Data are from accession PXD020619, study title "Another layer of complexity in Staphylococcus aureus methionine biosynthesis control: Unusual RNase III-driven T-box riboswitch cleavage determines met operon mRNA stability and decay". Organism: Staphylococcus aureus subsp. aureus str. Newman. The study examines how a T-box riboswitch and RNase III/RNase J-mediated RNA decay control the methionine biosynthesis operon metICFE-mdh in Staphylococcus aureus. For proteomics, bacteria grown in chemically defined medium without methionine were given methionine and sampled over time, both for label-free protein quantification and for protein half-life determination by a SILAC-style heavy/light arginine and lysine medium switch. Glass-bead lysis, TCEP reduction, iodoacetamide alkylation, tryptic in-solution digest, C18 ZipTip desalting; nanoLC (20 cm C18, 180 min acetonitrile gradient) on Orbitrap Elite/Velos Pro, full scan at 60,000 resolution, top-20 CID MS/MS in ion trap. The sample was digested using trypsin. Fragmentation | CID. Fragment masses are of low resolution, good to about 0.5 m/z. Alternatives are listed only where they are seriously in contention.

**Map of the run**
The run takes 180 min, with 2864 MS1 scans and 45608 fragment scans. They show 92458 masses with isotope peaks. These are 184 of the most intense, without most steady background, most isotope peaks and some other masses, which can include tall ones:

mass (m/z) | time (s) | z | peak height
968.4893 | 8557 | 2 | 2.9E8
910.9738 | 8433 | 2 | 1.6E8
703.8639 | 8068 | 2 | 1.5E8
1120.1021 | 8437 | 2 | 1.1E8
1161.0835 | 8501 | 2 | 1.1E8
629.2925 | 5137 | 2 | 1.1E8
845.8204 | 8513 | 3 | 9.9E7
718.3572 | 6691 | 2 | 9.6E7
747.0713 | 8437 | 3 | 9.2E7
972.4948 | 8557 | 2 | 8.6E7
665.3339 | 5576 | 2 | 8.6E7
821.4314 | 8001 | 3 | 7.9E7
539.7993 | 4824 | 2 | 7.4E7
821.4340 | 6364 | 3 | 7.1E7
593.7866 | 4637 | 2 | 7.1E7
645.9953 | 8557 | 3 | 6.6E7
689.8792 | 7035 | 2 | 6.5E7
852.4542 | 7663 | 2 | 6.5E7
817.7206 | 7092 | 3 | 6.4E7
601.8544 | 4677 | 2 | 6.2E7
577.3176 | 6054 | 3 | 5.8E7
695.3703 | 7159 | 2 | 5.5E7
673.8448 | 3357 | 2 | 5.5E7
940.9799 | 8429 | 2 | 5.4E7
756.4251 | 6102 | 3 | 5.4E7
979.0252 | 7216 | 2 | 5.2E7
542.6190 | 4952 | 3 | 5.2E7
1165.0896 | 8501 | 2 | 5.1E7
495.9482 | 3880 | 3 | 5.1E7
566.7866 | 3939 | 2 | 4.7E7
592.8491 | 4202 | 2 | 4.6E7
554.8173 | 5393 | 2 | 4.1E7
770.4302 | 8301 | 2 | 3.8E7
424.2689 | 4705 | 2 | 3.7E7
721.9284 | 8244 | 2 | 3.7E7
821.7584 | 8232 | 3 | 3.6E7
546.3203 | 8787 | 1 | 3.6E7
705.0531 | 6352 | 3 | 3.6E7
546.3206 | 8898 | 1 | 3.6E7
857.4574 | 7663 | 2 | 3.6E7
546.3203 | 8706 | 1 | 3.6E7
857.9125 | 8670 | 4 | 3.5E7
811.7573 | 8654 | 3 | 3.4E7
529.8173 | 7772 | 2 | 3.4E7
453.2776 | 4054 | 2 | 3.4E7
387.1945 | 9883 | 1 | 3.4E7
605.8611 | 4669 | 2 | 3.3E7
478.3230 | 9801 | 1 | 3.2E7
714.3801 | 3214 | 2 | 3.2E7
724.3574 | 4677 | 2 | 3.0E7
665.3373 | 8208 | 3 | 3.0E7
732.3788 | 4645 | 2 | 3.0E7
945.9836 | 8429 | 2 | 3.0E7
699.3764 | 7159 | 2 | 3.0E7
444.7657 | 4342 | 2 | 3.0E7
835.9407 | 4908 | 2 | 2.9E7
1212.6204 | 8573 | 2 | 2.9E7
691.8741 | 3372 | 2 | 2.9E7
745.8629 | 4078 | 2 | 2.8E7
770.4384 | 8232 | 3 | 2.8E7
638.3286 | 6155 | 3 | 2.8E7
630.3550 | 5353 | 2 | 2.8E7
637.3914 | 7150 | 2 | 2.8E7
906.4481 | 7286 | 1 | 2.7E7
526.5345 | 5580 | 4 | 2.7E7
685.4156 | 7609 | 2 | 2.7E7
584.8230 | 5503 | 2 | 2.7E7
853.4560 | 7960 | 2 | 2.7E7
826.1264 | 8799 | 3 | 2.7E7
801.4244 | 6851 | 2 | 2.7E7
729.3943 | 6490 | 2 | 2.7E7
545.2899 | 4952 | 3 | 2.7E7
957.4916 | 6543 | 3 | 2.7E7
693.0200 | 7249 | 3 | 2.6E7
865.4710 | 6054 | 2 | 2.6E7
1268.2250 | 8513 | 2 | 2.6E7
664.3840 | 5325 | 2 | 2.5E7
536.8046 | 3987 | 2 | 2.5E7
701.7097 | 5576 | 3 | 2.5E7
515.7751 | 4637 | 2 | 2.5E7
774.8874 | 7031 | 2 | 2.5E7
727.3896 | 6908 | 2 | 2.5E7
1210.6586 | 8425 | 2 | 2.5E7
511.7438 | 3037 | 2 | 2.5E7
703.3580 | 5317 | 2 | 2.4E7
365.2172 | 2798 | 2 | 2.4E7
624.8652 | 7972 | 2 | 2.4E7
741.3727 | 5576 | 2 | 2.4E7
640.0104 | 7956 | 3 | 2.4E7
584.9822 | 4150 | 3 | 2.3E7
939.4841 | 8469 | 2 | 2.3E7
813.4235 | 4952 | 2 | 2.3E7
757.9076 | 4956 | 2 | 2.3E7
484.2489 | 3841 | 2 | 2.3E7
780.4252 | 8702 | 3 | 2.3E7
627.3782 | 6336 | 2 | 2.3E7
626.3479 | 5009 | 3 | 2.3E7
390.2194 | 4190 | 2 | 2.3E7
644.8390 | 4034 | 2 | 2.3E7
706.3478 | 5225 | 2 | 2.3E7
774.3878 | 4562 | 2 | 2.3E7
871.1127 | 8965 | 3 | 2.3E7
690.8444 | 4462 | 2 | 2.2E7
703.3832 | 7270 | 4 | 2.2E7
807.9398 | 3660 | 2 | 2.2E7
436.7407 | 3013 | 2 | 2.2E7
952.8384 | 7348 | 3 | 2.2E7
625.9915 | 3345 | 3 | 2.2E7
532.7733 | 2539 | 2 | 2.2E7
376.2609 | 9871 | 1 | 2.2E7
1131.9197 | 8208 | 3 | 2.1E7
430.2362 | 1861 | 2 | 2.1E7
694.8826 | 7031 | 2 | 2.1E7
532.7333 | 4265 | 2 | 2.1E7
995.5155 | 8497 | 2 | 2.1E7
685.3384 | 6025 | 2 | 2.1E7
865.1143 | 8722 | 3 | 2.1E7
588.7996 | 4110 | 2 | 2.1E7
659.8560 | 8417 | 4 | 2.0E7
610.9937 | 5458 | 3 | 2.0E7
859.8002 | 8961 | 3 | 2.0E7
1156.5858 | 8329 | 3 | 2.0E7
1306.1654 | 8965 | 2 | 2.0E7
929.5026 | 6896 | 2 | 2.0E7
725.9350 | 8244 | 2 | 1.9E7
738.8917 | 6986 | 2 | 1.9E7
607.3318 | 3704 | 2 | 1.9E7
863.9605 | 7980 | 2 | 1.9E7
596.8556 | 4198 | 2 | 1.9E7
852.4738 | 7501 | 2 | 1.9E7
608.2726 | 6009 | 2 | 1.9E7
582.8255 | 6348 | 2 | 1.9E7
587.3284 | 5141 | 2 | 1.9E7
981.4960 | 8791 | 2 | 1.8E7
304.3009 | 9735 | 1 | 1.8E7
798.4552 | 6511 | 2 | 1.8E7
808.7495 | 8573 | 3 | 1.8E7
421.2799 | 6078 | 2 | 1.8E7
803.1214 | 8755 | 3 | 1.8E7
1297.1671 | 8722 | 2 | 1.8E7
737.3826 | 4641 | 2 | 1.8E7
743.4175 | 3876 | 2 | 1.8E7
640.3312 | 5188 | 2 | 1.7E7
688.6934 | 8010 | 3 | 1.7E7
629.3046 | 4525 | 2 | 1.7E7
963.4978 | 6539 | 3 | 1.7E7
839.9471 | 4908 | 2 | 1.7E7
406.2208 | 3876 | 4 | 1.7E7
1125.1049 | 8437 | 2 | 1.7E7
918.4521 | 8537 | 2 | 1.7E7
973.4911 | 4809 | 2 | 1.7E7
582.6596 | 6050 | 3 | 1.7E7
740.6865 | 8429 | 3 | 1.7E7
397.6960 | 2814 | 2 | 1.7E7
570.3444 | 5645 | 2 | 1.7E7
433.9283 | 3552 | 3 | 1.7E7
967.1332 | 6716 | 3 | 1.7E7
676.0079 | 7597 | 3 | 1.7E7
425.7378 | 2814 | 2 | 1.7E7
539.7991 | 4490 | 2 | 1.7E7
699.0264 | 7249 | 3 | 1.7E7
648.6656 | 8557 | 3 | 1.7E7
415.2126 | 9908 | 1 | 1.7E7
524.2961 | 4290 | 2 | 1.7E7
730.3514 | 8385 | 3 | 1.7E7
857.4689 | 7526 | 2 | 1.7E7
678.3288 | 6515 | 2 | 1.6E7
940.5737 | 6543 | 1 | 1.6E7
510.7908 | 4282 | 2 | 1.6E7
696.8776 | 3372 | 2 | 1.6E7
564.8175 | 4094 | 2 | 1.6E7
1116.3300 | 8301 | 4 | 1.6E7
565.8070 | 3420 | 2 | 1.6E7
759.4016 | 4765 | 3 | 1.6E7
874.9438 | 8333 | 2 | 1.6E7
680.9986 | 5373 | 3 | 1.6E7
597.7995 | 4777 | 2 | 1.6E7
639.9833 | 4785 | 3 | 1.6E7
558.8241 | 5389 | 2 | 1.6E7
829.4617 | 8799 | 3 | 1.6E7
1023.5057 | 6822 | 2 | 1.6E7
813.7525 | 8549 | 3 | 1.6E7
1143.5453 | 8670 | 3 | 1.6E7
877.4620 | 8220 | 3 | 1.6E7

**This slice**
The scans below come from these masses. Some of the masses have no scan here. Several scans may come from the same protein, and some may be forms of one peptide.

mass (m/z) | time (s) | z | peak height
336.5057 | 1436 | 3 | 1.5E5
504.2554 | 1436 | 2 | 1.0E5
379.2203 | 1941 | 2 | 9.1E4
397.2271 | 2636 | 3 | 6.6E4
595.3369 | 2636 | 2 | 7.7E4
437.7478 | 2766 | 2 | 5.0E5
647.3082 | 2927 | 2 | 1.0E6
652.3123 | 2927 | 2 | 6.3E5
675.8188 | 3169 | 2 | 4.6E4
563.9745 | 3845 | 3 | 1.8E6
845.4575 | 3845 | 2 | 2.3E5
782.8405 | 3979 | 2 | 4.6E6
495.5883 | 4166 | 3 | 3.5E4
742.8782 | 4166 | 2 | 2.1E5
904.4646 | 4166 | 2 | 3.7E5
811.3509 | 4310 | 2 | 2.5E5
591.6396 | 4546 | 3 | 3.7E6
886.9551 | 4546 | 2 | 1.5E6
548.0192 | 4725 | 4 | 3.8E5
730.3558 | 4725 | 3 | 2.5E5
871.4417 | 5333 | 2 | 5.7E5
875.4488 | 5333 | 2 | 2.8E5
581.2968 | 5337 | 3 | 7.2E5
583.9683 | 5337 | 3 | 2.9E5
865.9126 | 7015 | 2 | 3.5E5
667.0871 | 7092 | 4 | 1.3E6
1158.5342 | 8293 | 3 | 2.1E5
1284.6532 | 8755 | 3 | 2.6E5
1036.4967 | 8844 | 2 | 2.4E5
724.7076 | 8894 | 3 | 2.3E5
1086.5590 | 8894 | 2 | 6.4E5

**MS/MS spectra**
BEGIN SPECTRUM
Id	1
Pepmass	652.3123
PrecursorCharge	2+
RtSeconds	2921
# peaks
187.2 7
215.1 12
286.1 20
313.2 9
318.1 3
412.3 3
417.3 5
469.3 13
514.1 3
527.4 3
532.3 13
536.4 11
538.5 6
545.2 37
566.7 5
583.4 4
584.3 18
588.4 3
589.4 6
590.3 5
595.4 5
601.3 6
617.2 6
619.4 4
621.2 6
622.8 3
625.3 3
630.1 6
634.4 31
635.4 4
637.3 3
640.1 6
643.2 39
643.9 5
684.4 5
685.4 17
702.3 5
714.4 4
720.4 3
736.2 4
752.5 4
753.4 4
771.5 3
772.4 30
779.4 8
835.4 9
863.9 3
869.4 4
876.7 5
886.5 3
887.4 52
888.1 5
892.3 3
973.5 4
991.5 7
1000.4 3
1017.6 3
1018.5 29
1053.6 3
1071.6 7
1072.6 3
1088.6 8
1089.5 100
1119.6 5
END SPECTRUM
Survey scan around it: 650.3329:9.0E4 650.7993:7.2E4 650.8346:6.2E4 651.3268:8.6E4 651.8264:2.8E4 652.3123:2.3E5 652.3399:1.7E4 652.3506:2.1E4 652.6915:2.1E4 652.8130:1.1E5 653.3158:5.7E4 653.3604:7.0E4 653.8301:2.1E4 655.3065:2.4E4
Call: TIAMDSTDGVQR(+10.01)
Conf.: 0.99
Source protein: ATP synthase subunit beta (atpD, A6QIU7)
Explained peaks: 313.2 is y2, 412.3 is y3, 469.3 is y4, 584.3 is y5, 685.4 is y6, 772.4 is y7, 887.4 is y8, 1018.5 is y9, 1089.5 is y10, 545.2 is y10²⁺, 215.1 is b2, 286.1 is b3, 417.3 is b4, 532.3 is b5, 619.4 is b6, 720.4 is b7, 835.4 is b8, 892.3 is b9, 991.5 is b10, 1119.6 is b11, 869.4 is y8-H2O, 1000.4 is y9-H2O, 1071.6 is y10-H2O, 536.4 is y10-H2O²⁺, 601.3 is b6-H2O, 702.3 is b7-H2O, 973.5 is b10-H2O, 187.2 is a2, 643.2 is parent-H2O²⁺, 1072.6 is y10-H2O iso1

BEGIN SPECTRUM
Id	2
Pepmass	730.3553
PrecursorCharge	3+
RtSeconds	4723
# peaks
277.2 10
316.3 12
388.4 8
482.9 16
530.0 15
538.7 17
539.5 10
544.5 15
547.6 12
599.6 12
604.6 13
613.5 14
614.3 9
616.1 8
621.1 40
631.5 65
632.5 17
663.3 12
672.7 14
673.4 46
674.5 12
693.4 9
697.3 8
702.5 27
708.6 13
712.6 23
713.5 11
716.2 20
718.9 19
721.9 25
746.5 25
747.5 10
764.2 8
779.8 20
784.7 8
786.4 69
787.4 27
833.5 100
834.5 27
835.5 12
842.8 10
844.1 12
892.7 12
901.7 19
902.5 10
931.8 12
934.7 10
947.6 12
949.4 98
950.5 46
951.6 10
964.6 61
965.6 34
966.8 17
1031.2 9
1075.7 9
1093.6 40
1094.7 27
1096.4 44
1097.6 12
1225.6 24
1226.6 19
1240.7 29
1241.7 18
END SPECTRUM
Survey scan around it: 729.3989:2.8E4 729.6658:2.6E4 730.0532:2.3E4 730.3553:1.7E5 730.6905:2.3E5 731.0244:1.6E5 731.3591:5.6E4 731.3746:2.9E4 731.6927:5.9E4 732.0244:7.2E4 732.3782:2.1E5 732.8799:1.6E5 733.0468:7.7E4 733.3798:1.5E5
Call: TREGNDLYFEMSDSGVIKK
Conf.: 0.99
Source protein: ATP synthase subunit beta (atpD, A6QIU7)
Explained peaks: 388.4 is y3, 544.5 is y5, 631.5 is y6, 746.5 is y7, 833.5 is y8, 964.6 is y9, 482.9 is y9²⁺, 1093.6 is y10, 547.6 is y10²⁺, 1240.7 is y11, 621.1 is y11²⁺, 702.5 is y12²⁺, 673.4 is b6, 786.4 is b7, 949.4 is b8, 1096.4 is b9, 1225.6 is b10, 779.8 is b13²⁺, 316.3 is y6²⁺ or y9-H2O³⁺, 613.5 is b10²⁺ or y6-H2O, 632.5 is y6 iso1, 674.5 is b6 iso1, 747.5 is y7 iso1, 787.4 is b7 iso1, 834.5 is y8 iso1, 950.5 is b8 iso1, 965.6 is y9 iso1, 1094.7 is y10 iso1, 1097.6 is b9 iso1, 1226.6 is b10 iso1, 1241.7 is y11 iso1

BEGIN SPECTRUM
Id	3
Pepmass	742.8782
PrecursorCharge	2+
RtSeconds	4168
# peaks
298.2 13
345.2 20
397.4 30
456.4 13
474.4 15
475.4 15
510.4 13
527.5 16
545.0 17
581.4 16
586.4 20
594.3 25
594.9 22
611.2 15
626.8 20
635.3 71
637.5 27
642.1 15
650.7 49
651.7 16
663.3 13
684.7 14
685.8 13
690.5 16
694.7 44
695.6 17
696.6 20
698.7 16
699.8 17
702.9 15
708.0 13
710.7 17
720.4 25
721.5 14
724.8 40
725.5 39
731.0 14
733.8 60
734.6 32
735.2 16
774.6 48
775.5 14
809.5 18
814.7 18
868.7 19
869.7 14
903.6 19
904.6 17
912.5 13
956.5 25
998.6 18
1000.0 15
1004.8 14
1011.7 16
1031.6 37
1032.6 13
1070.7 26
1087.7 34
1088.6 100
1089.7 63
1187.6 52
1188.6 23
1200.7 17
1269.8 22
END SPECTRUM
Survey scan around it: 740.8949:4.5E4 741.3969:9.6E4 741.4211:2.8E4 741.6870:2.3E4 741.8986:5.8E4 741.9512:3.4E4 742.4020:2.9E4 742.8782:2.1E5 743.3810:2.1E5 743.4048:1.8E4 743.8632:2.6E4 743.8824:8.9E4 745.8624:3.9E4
Call: PSIVGQEHYEVAR
Conf.: 0.99
Source protein: ATP synthase subunit beta (atpD, A6QIU7)
Explained peaks: 345.2 is y3, 474.4 is y4, 637.5 is y5, 774.6 is y6, 903.6 is y7, 1031.6 is y8, 1088.6 is y9, 545.0 is y9²⁺, 1187.6 is y10, 694.7 is y12²⁺, 298.2 is b3, 397.4 is b4, 1011.7 is b9, 456.4 is y4-H2O, 733.8 is parent-H2O²⁺, 775.5 is y6 iso1, 1032.6 is y8 iso1, 1089.7 is y9 iso1, 1188.6 is y10 iso1

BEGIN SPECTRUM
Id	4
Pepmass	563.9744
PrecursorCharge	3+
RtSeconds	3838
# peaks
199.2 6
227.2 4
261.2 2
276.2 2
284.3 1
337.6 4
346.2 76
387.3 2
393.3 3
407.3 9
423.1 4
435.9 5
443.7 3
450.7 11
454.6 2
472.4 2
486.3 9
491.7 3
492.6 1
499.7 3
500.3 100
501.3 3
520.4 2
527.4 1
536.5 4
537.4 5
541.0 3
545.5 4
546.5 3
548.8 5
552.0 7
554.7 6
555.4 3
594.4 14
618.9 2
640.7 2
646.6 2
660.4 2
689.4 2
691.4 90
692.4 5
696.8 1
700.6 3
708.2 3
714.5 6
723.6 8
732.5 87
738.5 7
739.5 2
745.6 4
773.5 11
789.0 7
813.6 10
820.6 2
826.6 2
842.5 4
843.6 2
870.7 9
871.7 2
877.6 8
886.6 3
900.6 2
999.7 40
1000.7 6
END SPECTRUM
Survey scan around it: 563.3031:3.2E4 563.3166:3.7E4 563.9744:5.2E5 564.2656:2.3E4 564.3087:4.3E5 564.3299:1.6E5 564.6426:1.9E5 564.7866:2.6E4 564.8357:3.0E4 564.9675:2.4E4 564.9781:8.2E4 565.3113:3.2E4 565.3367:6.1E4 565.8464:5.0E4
Call: IIARPYVGEPGNFTR
Conf.: 0.99
Source protein: Phosphopentomutase (deoB, A6QDC3)
Explained peaks: 537.4 is y4, 594.4 is y5, 691.4 is y6, 346.2 is y6²⁺, 877.6 is y8, 618.9 is y11²⁺, 732.5 is y13²⁺, 789.0 is y14²⁺, 227.2 is b2, 714.5 is b6, 813.6 is b7, 407.3 is b7²⁺, 870.7 is b8, 435.9 is b8²⁺, 999.7 is b9, 500.3 is b9²⁺, 708.2 is b13²⁺, 723.6 is y13-H2O²⁺, 199.2 is a2, 692.4 is y6 iso1, 871.7 is b8 iso1, 1000.7 is b9 iso1

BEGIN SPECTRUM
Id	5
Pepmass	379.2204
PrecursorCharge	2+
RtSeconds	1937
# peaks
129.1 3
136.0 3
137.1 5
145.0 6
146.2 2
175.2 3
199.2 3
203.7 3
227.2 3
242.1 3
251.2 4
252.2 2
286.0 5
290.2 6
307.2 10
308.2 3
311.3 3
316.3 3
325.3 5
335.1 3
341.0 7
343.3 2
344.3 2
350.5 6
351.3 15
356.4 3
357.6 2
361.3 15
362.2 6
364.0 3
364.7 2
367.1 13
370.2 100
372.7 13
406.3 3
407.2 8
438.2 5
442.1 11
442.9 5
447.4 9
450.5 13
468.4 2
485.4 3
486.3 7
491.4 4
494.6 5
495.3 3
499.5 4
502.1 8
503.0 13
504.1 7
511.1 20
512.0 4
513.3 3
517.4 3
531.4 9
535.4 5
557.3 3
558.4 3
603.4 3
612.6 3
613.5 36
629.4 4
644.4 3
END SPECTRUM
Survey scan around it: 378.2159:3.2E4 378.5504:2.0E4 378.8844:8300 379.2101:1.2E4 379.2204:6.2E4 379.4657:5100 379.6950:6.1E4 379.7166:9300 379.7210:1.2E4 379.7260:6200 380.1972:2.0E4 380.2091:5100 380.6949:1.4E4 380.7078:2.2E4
Call: GSYVPVK(+8.01)
Conf.: 0.99
Source protein: ATP synthase subunit beta (atpD, A6QIU7)
Explained peaks: 351.3 is y3, 450.5 is y4, 613.5 is y5, 307.2 is y5²⁺, 145.0 is b2, 407.2 is b4, 603.4 is b6, 290.2 is b3-H2O, 486.3 is b5-H2O, 370.2 is parent-H2O²⁺

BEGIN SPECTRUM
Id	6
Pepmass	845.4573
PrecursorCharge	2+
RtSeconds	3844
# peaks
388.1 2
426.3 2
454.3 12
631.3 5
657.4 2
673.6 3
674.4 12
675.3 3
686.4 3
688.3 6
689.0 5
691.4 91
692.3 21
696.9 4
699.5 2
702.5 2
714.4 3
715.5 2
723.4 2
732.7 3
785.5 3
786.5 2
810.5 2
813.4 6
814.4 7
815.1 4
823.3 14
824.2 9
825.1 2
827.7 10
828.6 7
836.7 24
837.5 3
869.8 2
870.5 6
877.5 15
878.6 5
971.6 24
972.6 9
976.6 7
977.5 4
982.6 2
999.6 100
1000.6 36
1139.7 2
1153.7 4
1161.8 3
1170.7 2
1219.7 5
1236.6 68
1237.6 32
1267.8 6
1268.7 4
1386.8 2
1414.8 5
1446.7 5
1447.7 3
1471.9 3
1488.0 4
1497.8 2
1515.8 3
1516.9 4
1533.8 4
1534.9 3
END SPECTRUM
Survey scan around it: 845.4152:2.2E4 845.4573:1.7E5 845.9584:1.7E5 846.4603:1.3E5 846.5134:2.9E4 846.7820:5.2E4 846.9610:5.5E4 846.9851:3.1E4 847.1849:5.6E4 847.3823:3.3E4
Same neutral mass as scan 4, at another charge and at about the same time. Shared peaks include scan 4's b6, b7, b8, b9, y6 and y8.
Call: IIARPYVGEPGNFTR
Conf.: 0.99
Source protein: Phosphopentomutase (deoB, A6QDC3)
Explained peaks: 691.4 is y6, 877.5 is y8, 976.6 is y9, 1139.7 is y10, 1236.6 is y11, 696.9 is y12²⁺, 454.3 is b4, 714.4 is b6, 813.4 is b7, 870.5 is b8, 999.6 is b9, 1153.7 is b11, 1267.8 is b12, 1414.8 is b13, 1515.8 is b14, 674.4 is y6-NH3, 1219.7 is y11-NH3, 1446.7 is y13-NH3, 982.6 is b9-NH3, 1497.8 is b14-H2O, 426.3 is a4, 686.4 is a6, 971.6 is a9, 1386.8 is a13, 836.7 is parent-H2O²⁺, 675.3 is y6-NH3 iso1, 692.3 is y6 iso1, 878.6 is y8 iso1, 977.5 is y9 iso1, 1000.6 is b9 iso1, 1237.6 is y11 iso1, 1268.7 is b12 iso1, 1447.7 is y13-NH3 iso1

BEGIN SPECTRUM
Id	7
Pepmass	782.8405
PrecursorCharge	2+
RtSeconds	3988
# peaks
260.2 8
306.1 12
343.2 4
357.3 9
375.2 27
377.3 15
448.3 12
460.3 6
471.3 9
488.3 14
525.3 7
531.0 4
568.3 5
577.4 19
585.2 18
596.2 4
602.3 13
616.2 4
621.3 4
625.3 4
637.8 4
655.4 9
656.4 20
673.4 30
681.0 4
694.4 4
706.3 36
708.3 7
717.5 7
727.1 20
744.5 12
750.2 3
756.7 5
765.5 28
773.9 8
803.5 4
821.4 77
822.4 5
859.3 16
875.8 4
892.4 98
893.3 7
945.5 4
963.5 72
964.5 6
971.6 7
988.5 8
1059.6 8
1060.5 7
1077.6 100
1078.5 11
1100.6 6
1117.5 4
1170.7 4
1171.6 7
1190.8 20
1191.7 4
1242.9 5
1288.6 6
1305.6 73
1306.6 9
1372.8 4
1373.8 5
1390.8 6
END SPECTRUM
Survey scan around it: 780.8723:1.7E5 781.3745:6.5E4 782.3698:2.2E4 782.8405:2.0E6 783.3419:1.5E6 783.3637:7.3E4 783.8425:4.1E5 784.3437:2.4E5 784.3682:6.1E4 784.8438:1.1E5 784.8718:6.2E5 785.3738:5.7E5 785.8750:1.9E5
Call: MQDLNAADEEAAMR
Conf.: 0.99
Source protein: Large ribosomal subunit protein uL11 (rplK, P0A0F1)
Explained peaks: 306.1 is y2, 377.3 is y3, 448.3 is y4, 577.4 is y5, 706.3 is y6, 821.4 is y7, 892.4 is y8, 963.5 is y9, 1077.6 is y10, 1190.8 is y11, 1305.6 is y12, 717.5 is y13²⁺, 260.2 is b2, 375.2 is b3, 488.3 is b4, 602.3 is b5, 673.4 is b6, 744.5 is b7, 859.3 is b8, 988.5 is b9, 1117.5 is b10, 803.5 is y7-H2O, 945.5 is y9-H2O, 1059.6 is y10-H2O, 1288.6 is y12-NH3, 357.3 is b3-H2O, 471.3 is b4-NH3, 585.2 is b5-NH3, 655.4 is b6-H2O, 656.4 is b6-NH3, 971.6 is b9-NH3, 1100.6 is b10-NH3, 1171.6 is b11-NH3, 460.3 is a4, 773.9 is parent-H2O²⁺, 822.4 is y7 iso1, 893.3 is y8 iso1, 964.5 is y9 iso1, 1078.5 is y10 iso1, 1191.7 is y11 iso1, 1306.6 is y12 iso1

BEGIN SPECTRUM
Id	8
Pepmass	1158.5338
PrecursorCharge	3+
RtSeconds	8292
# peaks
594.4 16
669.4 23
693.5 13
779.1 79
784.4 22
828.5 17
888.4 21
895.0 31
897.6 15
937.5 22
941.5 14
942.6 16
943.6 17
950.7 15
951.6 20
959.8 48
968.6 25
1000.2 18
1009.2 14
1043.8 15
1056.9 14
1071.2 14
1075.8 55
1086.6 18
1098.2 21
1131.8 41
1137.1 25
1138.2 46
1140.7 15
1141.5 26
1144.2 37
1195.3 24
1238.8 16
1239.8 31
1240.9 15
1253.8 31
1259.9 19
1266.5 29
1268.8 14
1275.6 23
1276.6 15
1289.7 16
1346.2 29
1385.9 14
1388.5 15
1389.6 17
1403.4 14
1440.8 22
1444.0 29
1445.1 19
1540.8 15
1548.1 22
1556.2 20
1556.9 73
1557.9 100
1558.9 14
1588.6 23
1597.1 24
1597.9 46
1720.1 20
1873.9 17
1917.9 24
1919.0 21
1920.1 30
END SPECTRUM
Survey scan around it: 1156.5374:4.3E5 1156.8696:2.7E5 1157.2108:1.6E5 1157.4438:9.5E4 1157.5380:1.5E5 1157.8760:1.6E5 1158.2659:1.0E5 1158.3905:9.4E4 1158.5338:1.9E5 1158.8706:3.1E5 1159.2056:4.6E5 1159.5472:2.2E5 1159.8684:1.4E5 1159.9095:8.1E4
Call: MQGYNVLHPMGWDAFGLPAEQYALDTGNDPR(+10.01)
Conf.: 0.90
Source protein: Leucine--tRNA ligase (leuS, A6QHU1)
Explained peaks: 669.4 is y6, 784.4 is y7, 897.6 is y8, 968.6 is y9, 1131.8 is y10, 1259.9 is y11, 1388.5 is y12, 1556.9 is y14, 779.1 is y14²⁺, 1873.9 is y17, 937.5 is y17²⁺, 1266.5 is y23²⁺, 1440.8 is y26²⁺, 594.4 is b5, 693.5 is b6, 943.6 is b8, 1917.9 is b17, 959.8 is b17²⁺, 1043.8 is b19²⁺, 1253.8 is b22²⁺, 1403.4 is b25²⁺, 1597.1 is b29²⁺, 950.7 is b17-H2O²⁺ or y9-H2O, 1919.0 is b17 iso1

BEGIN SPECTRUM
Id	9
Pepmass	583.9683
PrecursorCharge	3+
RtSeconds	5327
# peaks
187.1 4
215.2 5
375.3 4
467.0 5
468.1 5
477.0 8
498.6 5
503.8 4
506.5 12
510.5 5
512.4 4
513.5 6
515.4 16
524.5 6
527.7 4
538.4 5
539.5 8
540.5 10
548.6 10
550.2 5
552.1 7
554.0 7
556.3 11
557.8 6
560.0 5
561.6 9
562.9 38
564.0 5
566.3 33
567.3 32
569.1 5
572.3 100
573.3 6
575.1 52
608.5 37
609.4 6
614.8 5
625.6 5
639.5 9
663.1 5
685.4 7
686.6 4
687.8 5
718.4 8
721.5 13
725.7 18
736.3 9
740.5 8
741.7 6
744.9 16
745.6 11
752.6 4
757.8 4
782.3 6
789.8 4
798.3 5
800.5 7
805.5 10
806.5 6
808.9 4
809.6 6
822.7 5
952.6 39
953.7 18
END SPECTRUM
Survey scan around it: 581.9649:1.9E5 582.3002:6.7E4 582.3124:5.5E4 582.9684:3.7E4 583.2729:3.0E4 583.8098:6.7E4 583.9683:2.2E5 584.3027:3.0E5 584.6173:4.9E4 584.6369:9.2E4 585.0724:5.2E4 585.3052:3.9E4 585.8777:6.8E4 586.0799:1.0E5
Call: HTLEGFDQTLPNLEK(+8.01)
Conf.: 0.99
Source protein: Phosphopentomutase (deoB, A6QDC3)
Explained peaks: 608.5 is y5, 721.5 is y6, 822.7 is y7, 538.4 is b5, 685.4 is b6, 800.5 is b7, 515.4 is b9²⁺, 805.5 is y7-NH3, 506.5 is b9-H2O²⁺, 562.9 is b10-H2O²⁺, 609.4 is y5 iso1, 686.6 is b6 iso1, 806.5 is y7-NH3 iso1

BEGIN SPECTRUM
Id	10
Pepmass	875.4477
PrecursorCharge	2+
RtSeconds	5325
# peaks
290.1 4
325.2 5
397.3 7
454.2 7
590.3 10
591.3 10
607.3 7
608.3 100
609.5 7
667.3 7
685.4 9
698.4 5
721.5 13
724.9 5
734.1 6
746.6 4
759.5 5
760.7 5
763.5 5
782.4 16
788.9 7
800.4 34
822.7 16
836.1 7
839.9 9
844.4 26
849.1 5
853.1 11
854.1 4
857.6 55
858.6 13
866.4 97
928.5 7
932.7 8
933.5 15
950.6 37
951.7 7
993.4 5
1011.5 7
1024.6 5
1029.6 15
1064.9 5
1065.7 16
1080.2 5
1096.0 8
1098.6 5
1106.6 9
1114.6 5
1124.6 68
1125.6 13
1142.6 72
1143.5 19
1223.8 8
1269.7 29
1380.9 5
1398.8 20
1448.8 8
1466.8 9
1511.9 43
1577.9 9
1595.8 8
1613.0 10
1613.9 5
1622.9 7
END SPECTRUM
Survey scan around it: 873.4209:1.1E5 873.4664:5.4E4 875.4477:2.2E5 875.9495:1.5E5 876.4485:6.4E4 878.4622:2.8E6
Same neutral mass as scan 9, at another charge and at about the same time. The peaks in common include scan 9's b6, b7, y5, y6 and y7.
Call: HTLEGFDQTLPNLEK(+8.01)
Conf.: 0.99
Source protein: Phosphopentomutase (deoB, A6QDC3)
Explained peaks: 397.3 is y3, 608.3 is y5, 721.5 is y6, 822.7 is y7, 950.6 is y8, 1065.7 is y9, 1269.7 is y11, 1398.8 is y12, 1511.9 is y13, 1613.0 is y14, 685.4 is b6, 800.4 is b7, 928.5 is b8, 1029.6 is b9, 1142.6 is b10, 1466.8 is b13, 734.1 is b13²⁺, 1595.8 is b14, 590.3 is y5-H2O, 932.7 is y8-H2O, 933.5 is y8-NH3, 1380.9 is y12-H2O, 667.3 is b6-H2O, 782.4 is b7-H2O, 1011.5 is b9-H2O, 1124.6 is b10-H2O, 1448.8 is b13-H2O, 1577.9 is b14-H2O, 1114.6 is a10, 866.4 is parent-H2O²⁺, 609.5 is y5 iso1, 951.7 is y8 iso1, 1143.5 is b10 iso1, 1613.9 is y14 iso1

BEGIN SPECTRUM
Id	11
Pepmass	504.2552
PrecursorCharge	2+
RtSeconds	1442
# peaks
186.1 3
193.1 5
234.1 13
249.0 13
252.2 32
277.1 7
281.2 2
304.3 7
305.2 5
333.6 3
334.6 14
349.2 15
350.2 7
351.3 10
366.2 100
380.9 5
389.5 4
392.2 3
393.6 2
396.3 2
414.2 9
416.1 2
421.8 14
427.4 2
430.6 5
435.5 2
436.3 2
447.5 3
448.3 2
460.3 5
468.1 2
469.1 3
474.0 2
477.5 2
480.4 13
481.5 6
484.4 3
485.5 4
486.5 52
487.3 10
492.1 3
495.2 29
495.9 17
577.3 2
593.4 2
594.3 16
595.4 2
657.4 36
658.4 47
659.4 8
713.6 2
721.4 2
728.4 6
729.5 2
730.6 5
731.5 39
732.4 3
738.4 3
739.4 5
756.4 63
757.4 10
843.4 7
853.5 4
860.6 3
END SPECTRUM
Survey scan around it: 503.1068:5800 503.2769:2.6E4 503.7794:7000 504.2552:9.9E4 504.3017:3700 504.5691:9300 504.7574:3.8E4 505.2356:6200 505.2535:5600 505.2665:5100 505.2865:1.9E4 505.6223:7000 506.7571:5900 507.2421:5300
Call: FEHNEVPK(+8.01)
Conf.: 0.99
Source protein: ATP synthase subunit beta (atpD, A6QIU7)
Explained peaks: 252.2 is y2, 351.3 is y3, 480.4 is y4, 594.3 is y5, 731.5 is y6, 366.2 is y6²⁺, 277.1 is b2, 414.2 is b3, 657.4 is b5, 756.4 is b6, 853.5 is b7, 234.1 is y2-H2O, 577.3 is y5-NH3, 421.8 is y7-H2O²⁺, 396.3 is b3-H2O, 738.4 is b6-H2O, 739.4 is b6-NH3, 249.0 is a2, 495.2 is parent-H2O²⁺, 481.5 is y4 iso1, 595.4 is y5 iso1, 732.4 is y6 iso1, 757.4 is b6 iso1

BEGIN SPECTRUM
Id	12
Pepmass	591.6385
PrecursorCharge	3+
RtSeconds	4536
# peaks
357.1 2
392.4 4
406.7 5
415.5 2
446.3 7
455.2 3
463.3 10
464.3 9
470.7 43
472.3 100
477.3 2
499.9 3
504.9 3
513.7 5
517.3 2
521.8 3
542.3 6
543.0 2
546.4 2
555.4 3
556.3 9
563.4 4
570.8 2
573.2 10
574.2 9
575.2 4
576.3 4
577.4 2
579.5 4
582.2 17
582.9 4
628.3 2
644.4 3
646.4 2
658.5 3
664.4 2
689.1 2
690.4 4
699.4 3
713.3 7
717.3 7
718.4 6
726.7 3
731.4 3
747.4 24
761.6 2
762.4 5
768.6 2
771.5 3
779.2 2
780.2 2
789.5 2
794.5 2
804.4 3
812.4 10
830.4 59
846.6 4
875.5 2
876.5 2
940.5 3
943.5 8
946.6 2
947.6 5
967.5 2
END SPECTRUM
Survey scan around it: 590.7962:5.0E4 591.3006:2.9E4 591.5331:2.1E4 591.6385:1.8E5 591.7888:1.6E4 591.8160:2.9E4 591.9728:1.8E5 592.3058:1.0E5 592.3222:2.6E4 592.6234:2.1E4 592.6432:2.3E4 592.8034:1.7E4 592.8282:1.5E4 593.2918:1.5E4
Call: DTGKEISVPVGDETLGR
Conf.: 0.99
Source protein: ATP synthase subunit beta (atpD, A6QIU7)
Explained peaks: 446.3 is y4, 690.4 is y6, 747.4 is y7, 846.6 is y8, 943.5 is y9, 472.3 is y9²⁺, 521.8 is y10²⁺, 644.4 is b6, 731.4 is b7, 830.4 is b8, 542.3 is b11²⁺, 664.4 is b13²⁺, 771.5 is b15²⁺, 463.3 is y9-H2O²⁺, 556.3 is y11-H2O²⁺, 812.4 is b8-H2O

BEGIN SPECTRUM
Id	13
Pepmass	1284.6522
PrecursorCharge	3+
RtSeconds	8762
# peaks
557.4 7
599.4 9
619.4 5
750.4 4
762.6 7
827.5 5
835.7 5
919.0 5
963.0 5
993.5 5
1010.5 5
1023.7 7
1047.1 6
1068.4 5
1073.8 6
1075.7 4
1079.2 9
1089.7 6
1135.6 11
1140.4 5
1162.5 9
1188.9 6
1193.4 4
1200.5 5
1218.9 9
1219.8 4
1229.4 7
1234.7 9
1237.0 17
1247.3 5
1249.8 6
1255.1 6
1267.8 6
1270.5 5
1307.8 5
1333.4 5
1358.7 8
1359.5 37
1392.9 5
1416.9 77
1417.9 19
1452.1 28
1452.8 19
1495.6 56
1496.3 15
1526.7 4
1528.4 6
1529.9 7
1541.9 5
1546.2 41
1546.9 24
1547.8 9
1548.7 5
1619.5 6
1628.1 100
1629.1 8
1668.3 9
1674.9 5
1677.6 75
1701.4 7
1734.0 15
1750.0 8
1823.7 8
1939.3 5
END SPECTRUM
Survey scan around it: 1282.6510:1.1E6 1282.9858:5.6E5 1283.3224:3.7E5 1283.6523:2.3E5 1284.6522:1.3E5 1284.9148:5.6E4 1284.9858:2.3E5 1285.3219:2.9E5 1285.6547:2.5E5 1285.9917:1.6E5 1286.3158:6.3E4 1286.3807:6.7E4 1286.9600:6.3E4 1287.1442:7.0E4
Call: TGDLIVYTSADPVLQIAAHEDIIPLEELYDIC(+57.02)EK(+8.01)
Conf.: 0.80
Source protein: Phosphopentomutase (deoB, A6QDC3), if the peptide is right
Explained peaks: 557.4 is y4, 1529.9 is y12, 1140.4 is y19²⁺, 1358.7 is y23²⁺, 1452.1 is y25²⁺, 1495.6 is y26²⁺, 1546.2 is y27²⁺, 599.4 is b6, 762.6 is b7, 1162.5 is b22²⁺, 1218.9 is b23²⁺, 1452.8 is b27²⁺, 993.5 is a10, 1668.3 is y29-NH3²⁺ or y29-H2O²⁺

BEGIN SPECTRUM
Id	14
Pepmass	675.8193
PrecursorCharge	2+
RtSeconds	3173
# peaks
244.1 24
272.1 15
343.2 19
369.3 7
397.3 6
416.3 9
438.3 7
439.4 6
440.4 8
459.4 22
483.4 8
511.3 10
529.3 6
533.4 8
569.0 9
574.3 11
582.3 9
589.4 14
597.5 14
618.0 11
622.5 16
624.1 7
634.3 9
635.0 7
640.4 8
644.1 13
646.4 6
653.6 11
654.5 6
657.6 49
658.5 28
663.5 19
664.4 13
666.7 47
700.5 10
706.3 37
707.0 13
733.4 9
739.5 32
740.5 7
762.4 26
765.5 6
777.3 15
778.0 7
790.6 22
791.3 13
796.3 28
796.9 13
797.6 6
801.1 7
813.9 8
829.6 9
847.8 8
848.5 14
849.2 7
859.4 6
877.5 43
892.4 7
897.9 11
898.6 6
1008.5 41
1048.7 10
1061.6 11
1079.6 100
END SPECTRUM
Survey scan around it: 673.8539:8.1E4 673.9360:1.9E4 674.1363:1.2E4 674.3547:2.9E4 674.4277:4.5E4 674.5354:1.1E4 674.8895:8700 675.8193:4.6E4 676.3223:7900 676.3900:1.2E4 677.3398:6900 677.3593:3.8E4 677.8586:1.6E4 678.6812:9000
Call: (+57.02)-TIAMDSTDGVQR
Conf.: 0.60
Source protein: ATP synthase subunit beta (atpD, A6QIU7), if the peptide is right
Explained peaks: 459.4 is y4, 574.3 is y5, 762.4 is y7, 877.5 is y8, 1008.5 is y9, 1079.6 is y10, 272.1 is b2, 343.2 is b3, 589.4 is b5, 777.3 is b7, 892.4 is b8, 859.4 is y8-H2O, 244.1 is a2, 666.7 is parent-H2O²⁺

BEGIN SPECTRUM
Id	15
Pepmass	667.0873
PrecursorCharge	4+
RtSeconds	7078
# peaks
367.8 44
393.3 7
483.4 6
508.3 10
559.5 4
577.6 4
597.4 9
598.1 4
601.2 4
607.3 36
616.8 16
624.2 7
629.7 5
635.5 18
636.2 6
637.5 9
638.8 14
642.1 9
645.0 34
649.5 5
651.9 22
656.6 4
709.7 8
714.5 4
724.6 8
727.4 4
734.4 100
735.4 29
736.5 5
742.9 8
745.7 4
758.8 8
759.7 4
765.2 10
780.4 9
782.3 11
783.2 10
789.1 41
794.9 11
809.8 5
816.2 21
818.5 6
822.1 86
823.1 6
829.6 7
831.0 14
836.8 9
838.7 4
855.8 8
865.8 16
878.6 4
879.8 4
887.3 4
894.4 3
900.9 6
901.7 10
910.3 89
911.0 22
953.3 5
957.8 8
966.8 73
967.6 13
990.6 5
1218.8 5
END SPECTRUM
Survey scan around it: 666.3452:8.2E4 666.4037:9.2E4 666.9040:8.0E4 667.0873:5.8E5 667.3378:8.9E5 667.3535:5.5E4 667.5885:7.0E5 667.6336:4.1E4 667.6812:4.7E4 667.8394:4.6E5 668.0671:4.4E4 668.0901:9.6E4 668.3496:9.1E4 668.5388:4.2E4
Call: TTVANFKDILDGKYDHIPEDAFR
Conf.: 0.99
Source protein: ATP synthase subunit beta (atpD, A6QIU7)
Explained peaks: 393.3 is y3, 508.3 is y4, 637.5 is y5, 734.4 is y6, 367.8 is y6²⁺, 724.6 is y12²⁺, 635.5 is y16³⁺, 765.2 is y19³⁺, 789.1 is y20³⁺, 822.1 is y21³⁺, 990.6 is b9, 1218.8 is b11, 910.3 is b16²⁺, 607.3 is b16³⁺, 966.8 is b17²⁺, 645.0 is b17³⁺, 638.8 is b12²⁺ or b17-H2O³⁺, 782.3 is y13²⁺ or b21³⁺, 735.4 is y6 iso1

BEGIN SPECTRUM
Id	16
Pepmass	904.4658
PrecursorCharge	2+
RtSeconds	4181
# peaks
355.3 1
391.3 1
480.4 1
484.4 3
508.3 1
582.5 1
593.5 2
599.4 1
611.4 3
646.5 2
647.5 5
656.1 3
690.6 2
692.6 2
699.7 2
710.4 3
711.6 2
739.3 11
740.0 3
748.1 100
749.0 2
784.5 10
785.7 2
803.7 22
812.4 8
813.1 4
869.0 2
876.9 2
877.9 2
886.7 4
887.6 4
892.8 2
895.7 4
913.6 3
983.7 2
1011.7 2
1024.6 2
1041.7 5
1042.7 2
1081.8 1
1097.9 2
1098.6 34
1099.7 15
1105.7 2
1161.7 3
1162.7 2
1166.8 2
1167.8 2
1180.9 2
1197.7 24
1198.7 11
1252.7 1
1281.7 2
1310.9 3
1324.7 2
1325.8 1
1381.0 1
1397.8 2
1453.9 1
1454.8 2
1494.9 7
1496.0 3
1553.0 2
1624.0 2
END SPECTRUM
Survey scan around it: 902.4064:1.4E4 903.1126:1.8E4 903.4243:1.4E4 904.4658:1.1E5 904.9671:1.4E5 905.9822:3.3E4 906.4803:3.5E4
Call: ALEPSIVGQEHYEVAR(+10.01)
Conf.: 0.99
Source protein: ATP synthase subunit beta (atpD, A6QIU7)
Explained peaks: 355.3 is y3, 484.4 is y4, 647.5 is y5, 784.5 is y6, 913.6 is y7, 1041.7 is y8, 1098.6 is y9, 1197.7 is y10, 1310.9 is y11, 656.1 is y11²⁺, 1397.8 is y12, 699.7 is y12²⁺, 1494.9 is y13, 748.1 is y13²⁺, 611.4 is b6, 710.4 is b7, 1161.7 is b11, 1324.7 is b12, 739.3 is y13-H2O²⁺, 480.4 is b5-H2O, 593.5 is b6-H2O, 692.6 is b7-H2O, 803.7 is y14-H2O²⁺ or b15-H2O²⁺, 711.6 is b7 iso1, 785.7 is y6 iso1, 1042.7 is y8 iso1, 1099.7 is y9 iso1, 1162.7 is b11 iso1, 1198.7 is y10 iso1, 1325.8 is b12 iso1, 1496.0 is y13 iso1

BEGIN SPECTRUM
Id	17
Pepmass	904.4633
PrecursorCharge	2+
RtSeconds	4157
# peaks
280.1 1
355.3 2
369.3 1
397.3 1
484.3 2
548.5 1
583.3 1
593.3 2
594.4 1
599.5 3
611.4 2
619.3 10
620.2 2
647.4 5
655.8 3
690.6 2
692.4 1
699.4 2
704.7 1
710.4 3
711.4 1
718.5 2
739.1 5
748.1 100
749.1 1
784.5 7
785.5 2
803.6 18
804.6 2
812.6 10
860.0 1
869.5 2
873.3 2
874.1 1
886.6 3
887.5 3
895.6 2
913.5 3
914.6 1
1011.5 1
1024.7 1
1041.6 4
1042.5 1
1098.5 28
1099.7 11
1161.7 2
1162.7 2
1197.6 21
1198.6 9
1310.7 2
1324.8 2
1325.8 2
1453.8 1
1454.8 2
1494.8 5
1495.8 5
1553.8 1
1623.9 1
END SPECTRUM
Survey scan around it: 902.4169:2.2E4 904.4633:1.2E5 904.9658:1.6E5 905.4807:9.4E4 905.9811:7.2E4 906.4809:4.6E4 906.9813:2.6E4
The same precursor as scan 16 and at about the same time. Shared peaks include scan 16's y7, y8, y9, y10, y11, y11²⁺, y13 and y13²⁺.
Call: ALEPSIVGQEHYEVAR(+10.01)
Conf.: 0.99
Source protein: ATP synthase subunit beta (atpD, A6QIU7)
Explained peaks: 484.3 is y4, 647.4 is y5, 784.5 is y6, 913.5 is y7, 1041.6 is y8, 1098.5 is y9, 1197.6 is y10, 599.5 is y10²⁺, 1310.7 is y11, 655.8 is y11²⁺, 1494.8 is y13, 748.1 is y13²⁺, 710.4 is b7, 1453.8 is b13, 739.1 is y13-H2O²⁺, 803.6 is y14-H2O²⁺ or b15-H2O²⁺, 812.6 is y14²⁺ or b15²⁺, 711.4 is b7 iso1, 785.5 is y6 iso1, 914.6 is y7 iso1, 1042.5 is y8 iso1, 1099.7 is y9 iso1, 1198.6 is y10 iso1, 1495.8 is y13 iso1

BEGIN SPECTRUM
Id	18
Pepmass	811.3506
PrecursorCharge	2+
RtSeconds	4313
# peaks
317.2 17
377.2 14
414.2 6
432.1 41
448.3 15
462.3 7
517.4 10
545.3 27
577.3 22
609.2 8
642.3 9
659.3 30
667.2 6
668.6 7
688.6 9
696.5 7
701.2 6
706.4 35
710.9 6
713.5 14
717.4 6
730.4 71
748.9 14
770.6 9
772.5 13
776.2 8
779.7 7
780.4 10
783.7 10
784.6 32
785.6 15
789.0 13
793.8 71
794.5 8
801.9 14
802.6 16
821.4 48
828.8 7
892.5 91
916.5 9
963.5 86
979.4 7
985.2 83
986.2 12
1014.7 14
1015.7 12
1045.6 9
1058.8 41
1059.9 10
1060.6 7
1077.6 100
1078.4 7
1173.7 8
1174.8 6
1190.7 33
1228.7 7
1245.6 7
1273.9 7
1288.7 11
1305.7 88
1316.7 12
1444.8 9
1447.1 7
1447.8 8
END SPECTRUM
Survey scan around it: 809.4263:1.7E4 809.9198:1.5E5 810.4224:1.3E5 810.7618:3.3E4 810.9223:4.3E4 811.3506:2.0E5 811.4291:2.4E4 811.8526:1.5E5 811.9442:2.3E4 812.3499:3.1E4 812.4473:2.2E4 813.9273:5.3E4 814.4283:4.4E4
Against scan 7, the neutral mass is about 57.02 Da heavier. The peaks in common include that scan's y6, y7, y8, y9, y10, y11, y12 and y13²⁺. Moved by the same mass: scan 7's b2 to 317.2, b3 to 432.1, b4 to 545.3, b5 to 659.3, b6 to 730.4.
Call: (+57.02)-MQDLNAADEEAAMR
Conf.: 0.90
Source protein: Large ribosomal subunit protein uL11 (rplK, P0A0F1)
Explained peaks: 377.2 is y3, 448.3 is y4, 577.3 is y5, 706.4 is y6, 821.4 is y7, 892.5 is y8, 963.5 is y9, 1077.6 is y10, 1190.7 is y11, 1305.7 is y12, 717.4 is y13²⁺, 317.2 is b2, 432.1 is b3, 545.3 is b4, 659.3 is b5, 730.4 is b6, 916.5 is b8, 1045.6 is b9, 1245.6 is b11, 1316.7 is b12, 1447.8 is b13, 1060.6 is y10-NH3, 414.2 is b3-H2O, 642.3 is b5-NH3, 713.5 is b6-NH3, 517.4 is a4, 1288.7 is y12-NH3 or a12, 802.6 is parent-H2O²⁺, 1078.4 is y10 iso1

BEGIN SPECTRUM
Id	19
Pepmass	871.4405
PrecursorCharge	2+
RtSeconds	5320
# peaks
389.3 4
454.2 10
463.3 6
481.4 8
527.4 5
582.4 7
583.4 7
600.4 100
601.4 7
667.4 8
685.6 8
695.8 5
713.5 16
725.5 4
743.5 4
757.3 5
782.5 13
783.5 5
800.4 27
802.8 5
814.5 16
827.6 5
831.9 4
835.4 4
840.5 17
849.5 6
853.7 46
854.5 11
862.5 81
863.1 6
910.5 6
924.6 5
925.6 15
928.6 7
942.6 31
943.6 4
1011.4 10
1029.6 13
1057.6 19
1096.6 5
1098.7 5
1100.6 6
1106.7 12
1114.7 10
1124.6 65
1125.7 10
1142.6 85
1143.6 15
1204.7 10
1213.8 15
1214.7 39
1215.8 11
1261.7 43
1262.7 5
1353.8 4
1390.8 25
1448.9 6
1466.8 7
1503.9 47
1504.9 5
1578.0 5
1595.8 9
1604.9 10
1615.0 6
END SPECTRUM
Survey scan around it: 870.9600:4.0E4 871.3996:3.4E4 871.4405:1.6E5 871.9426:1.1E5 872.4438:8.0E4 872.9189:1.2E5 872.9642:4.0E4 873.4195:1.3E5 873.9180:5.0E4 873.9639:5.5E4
Relative to scan 10, the neutral mass is about 8.01 Da lighter. Recurring here: scan 10's b6, b7, b8, b9, b10, b13 and b14. Moved by the same mass: scan 10's y3 to 389.3, y5 to 600.4, y6 to 713.5, y7 to 814.5, y8 to 942.6.
Call: HTLEGFDQTLPNLEK
Conf.: 0.99
Source protein: Phosphopentomutase (deoB, A6QDC3)
Explained peaks: 389.3 is y3, 600.4 is y5, 713.5 is y6, 814.5 is y7, 942.6 is y8, 1057.6 is y9, 1204.7 is y10, 1261.7 is y11, 1390.8 is y12, 1503.9 is y13, 1604.9 is y14, 481.4 is b4, 685.6 is b6, 800.4 is b7, 928.6 is b8, 1029.6 is b9, 1142.6 is b10, 1353.8 is b12, 1466.8 is b13, 1595.8 is b14, 582.4 is y5-H2O, 583.4 is y5-NH3, 924.6 is y8-H2O, 925.6 is y8-NH3, 743.5 is y13-H2O²⁺, 463.3 is b4-H2O, 667.4 is b6-H2O, 782.5 is b7-H2O, 910.5 is b8-H2O, 1124.6 is b10-H2O, 1448.9 is b13-H2O, 1578.0 is b14-H2O, 1114.7 is a10, 862.5 is parent-H2O²⁺, 601.4 is y5 iso1, 783.5 is b7-H2O iso1, 943.6 is y8 iso1, 1125.7 is b10-H2O iso1, 1143.6 is b10 iso1, 1262.7 is y11 iso1, 1504.9 is y13 iso1

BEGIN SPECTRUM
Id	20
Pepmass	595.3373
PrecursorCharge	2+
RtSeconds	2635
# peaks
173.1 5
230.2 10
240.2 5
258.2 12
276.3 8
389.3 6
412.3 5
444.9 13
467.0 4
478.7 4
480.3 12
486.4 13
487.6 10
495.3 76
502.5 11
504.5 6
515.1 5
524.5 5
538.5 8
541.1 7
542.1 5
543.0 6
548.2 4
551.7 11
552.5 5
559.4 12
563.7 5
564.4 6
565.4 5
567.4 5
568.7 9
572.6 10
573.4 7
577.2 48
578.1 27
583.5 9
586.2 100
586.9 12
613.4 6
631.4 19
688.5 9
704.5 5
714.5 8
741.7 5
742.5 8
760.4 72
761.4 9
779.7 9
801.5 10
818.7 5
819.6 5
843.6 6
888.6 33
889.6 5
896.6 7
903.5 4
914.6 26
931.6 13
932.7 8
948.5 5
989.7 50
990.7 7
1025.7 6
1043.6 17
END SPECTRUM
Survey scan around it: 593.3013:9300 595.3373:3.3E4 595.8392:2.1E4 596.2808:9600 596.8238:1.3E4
Call: SLTKEELIEK
Conf.: 0.99
Source protein: mevalonate kinase (mvaK1, A0A0H3KEQ1)
Explained peaks: 276.3 is y2, 389.3 is y3, 502.5 is y4, 631.4 is y5, 760.4 is y6, 888.6 is y7, 444.9 is y7²⁺, 989.7 is y8, 495.3 is y8²⁺, 559.4 is b5, 688.5 is b6, 801.5 is b7, 914.6 is b8, 1043.6 is b9, 258.2 is y2-H2O, 613.4 is y5-H2O, 742.5 is y6-H2O, 486.4 is y8-H2O²⁺, 412.3 is b4-H2O, 896.6 is b8-H2O, 1025.7 is b9-H2O, 173.1 is a2, 586.2 is parent-H2O²⁺, 761.4 is y6 iso1, 889.6 is y7 iso1, 990.7 is y8 iso1

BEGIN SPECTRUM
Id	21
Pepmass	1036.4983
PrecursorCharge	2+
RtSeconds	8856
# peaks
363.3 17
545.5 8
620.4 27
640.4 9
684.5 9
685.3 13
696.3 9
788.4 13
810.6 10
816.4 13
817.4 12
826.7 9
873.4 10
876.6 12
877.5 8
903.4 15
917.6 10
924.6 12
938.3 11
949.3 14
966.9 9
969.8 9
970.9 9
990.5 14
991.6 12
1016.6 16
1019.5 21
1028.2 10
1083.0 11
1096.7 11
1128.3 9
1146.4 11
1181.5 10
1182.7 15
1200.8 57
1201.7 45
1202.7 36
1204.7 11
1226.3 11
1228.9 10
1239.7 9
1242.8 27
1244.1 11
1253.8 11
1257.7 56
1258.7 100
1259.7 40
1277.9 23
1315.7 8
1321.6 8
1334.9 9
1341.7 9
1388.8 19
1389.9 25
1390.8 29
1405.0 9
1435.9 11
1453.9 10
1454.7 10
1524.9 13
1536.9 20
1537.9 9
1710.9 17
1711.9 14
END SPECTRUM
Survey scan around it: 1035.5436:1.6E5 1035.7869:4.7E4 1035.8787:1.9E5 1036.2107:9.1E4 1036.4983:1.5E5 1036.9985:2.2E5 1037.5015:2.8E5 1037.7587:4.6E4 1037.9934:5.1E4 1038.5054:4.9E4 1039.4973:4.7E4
Call: LYEMFMGPLDAAIAWSEK
Conf.: 0.90
Source protein: Leucine--tRNA ligase (leuS, A6QHU1)
Explained peaks: 363.3 is y3, 620.4 is y5, 990.5 is y9, 1200.8 is y11, 1257.7 is y12, 1388.8 is y13, 1182.7 is y11-H2O, 1239.7 is y12-H2O, 1321.6 is b12-H2O, 1201.7 is y11 iso1

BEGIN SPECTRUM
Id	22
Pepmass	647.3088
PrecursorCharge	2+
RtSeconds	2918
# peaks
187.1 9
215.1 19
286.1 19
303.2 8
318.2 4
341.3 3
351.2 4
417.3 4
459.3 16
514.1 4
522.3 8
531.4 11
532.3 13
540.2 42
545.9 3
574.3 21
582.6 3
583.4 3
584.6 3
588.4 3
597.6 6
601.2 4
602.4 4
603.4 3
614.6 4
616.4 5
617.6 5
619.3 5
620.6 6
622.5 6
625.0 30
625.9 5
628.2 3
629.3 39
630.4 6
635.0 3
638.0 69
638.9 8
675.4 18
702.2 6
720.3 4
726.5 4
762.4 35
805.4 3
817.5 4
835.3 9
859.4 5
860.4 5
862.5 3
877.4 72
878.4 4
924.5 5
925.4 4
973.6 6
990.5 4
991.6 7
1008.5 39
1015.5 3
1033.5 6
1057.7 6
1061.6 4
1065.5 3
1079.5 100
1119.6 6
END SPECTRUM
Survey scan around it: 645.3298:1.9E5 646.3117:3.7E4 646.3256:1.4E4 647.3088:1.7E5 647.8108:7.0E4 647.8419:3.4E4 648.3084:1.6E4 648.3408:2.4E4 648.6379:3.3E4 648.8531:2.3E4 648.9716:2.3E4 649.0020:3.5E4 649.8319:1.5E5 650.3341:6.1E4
Compared with scan 1, this peptide measures about 10.01 Da lighter. Recurring here: scan 1's b2, b4, b5, b6, b7, b8 and b11. Moved by the same mass: that scan's y2 to 303.2, y4 to 459.3, y5 to 574.3, y6 to 675.4, y7 to 762.4.
Call: TIAMDSTDGVQR
Conf.: 0.99
Source protein: ATP synthase subunit beta (atpD, A6QIU7)
Explained peaks: 303.2 is y2, 459.3 is y4, 574.3 is y5, 675.4 is y6, 762.4 is y7, 877.4 is y8, 1008.5 is y9, 1079.5 is y10, 540.2 is y10²⁺, 215.1 is b2, 417.3 is b4, 532.3 is b5, 619.3 is b6, 720.3 is b7, 835.3 is b8, 1119.6 is b11, 859.4 is y8-H2O, 990.5 is y9-H2O, 531.4 is y10-H2O²⁺, 601.2 is b6-H2O, 187.1 is a2, 286.1 is b3 or y2-NH3, 638.0 is parent-H2O²⁺, 878.4 is y8 iso1

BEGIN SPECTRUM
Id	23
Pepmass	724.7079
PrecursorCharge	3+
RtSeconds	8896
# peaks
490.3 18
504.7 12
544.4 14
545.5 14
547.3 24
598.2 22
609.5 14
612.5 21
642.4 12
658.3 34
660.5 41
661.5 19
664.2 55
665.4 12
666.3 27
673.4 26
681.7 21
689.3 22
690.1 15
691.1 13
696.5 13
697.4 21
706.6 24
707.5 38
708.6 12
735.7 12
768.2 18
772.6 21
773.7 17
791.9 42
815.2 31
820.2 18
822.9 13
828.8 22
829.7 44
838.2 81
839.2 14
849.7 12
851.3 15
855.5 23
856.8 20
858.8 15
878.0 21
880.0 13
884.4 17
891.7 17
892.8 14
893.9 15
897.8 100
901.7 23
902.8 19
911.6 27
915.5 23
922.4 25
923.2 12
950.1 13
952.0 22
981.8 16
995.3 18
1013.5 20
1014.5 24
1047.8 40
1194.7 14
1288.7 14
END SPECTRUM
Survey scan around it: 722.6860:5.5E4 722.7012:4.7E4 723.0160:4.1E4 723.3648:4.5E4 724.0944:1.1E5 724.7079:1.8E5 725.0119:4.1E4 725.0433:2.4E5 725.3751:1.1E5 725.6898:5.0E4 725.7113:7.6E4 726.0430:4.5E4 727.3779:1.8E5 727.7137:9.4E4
Call: (-17.03)-QAPAFDELSTEVQILETGIK
Conf.: 0.90
Source protein: ATP synthase subunit beta (atpD, A6QIU7)
Explained peaks: 547.3 is y5, 660.5 is y6, 901.7 is y8, 838.2 is y15²⁺, 911.6 is y16²⁺, 855.5 is b8, 878.0 is b16²⁺, 1013.5 is b19²⁺, 661.5 is y6 iso1

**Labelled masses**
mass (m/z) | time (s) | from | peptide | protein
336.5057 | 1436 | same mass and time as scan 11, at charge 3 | FEHNEVPK(+8.01) | atpD
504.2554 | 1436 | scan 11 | FEHNEVPK(+8.01) | atpD
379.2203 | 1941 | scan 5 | GSYVPVK(+8.01) | atpD
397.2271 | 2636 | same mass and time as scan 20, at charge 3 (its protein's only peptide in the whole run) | SLTKEELIEK | mvaK1 (rests on one peptide)
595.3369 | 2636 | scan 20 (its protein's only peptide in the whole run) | SLTKEELIEK | mvaK1 (rests on one peptide)
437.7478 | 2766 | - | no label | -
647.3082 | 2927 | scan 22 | TIAMDSTDGVQR | atpD
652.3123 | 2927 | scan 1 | TIAMDSTDGVQR(+10.01) | atpD
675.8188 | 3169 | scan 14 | (+57.02)-TIAMDSTDGVQR (uncertain) | atpD, if the peptide is right
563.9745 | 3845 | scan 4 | IIARPYVGEPGNFTR | deoB
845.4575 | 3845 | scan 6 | IIARPYVGEPGNFTR | deoB
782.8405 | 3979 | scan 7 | MQDLNAADEEAAMR | rplK
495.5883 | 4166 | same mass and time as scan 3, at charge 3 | PSIVGQEHYEVAR | atpD
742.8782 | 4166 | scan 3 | PSIVGQEHYEVAR | atpD
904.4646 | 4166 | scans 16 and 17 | ALEPSIVGQEHYEVAR(+10.01) | atpD
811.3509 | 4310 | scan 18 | (+57.02)-MQDLNAADEEAAMR | rplK
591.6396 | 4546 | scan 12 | DTGKEISVPVGDETLGR | atpD
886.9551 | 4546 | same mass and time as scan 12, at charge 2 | DTGKEISVPVGDETLGR | atpD
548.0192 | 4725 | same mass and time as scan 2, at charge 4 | TREGNDLYFEMSDSGVIKK | atpD
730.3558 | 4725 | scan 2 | TREGNDLYFEMSDSGVIKK | atpD
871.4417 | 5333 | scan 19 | HTLEGFDQTLPNLEK | deoB
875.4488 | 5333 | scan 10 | HTLEGFDQTLPNLEK(+8.01) | deoB
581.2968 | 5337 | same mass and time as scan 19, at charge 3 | HTLEGFDQTLPNLEK | deoB
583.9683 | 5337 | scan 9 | HTLEGFDQTLPNLEK(+8.01) | deoB
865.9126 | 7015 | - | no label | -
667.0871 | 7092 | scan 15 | TTVANFKDILDGKYDHIPEDAFR | atpD
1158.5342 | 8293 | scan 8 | MQGYNVLHPMGWDAFGLPAEQYALDTGNDPR(+10.01) | leuS
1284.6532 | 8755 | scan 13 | TGDLIVYTSADPVLQIAAHEDIIPLEELYDIC(+57.02)EK(+8.01) (uncertain) | deoB, if the peptide is right
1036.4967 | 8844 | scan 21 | LYEMFMGPLDAAIAWSEK | leuS
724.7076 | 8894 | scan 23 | (-17.03)-QAPAFDELSTEVQILETGIK | atpD
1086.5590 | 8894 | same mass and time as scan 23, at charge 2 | (-17.03)-QAPAFDELSTEVQILETGIK | atpD

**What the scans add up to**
- Scans 1, 2, 3, 5, 11, 12, 15, 16, 17, 22 and 23: 9 peptides of ATP synthase subunit beta (atpD, A6QIU7). These scans cover residues 18-25, 58-69, 75-91, 118-137, 189-207, 350-365 and 422-451 of its 470 residues. Scan 14 may belong here too.
- Scans 4, 6, 9, 10 and 19: 2 peptides of Phosphopentomutase (deoB, A6QDC3). These scans cover residues 37-51 and 194-208 of its 392 residues. Scan 13 may belong here too.
- Scans 8 and 21: 2 peptides of Leucine--tRNA ligase (leuS, A6QHU1). These scans cover residues 68-98 and 602-619 of its 805 residues.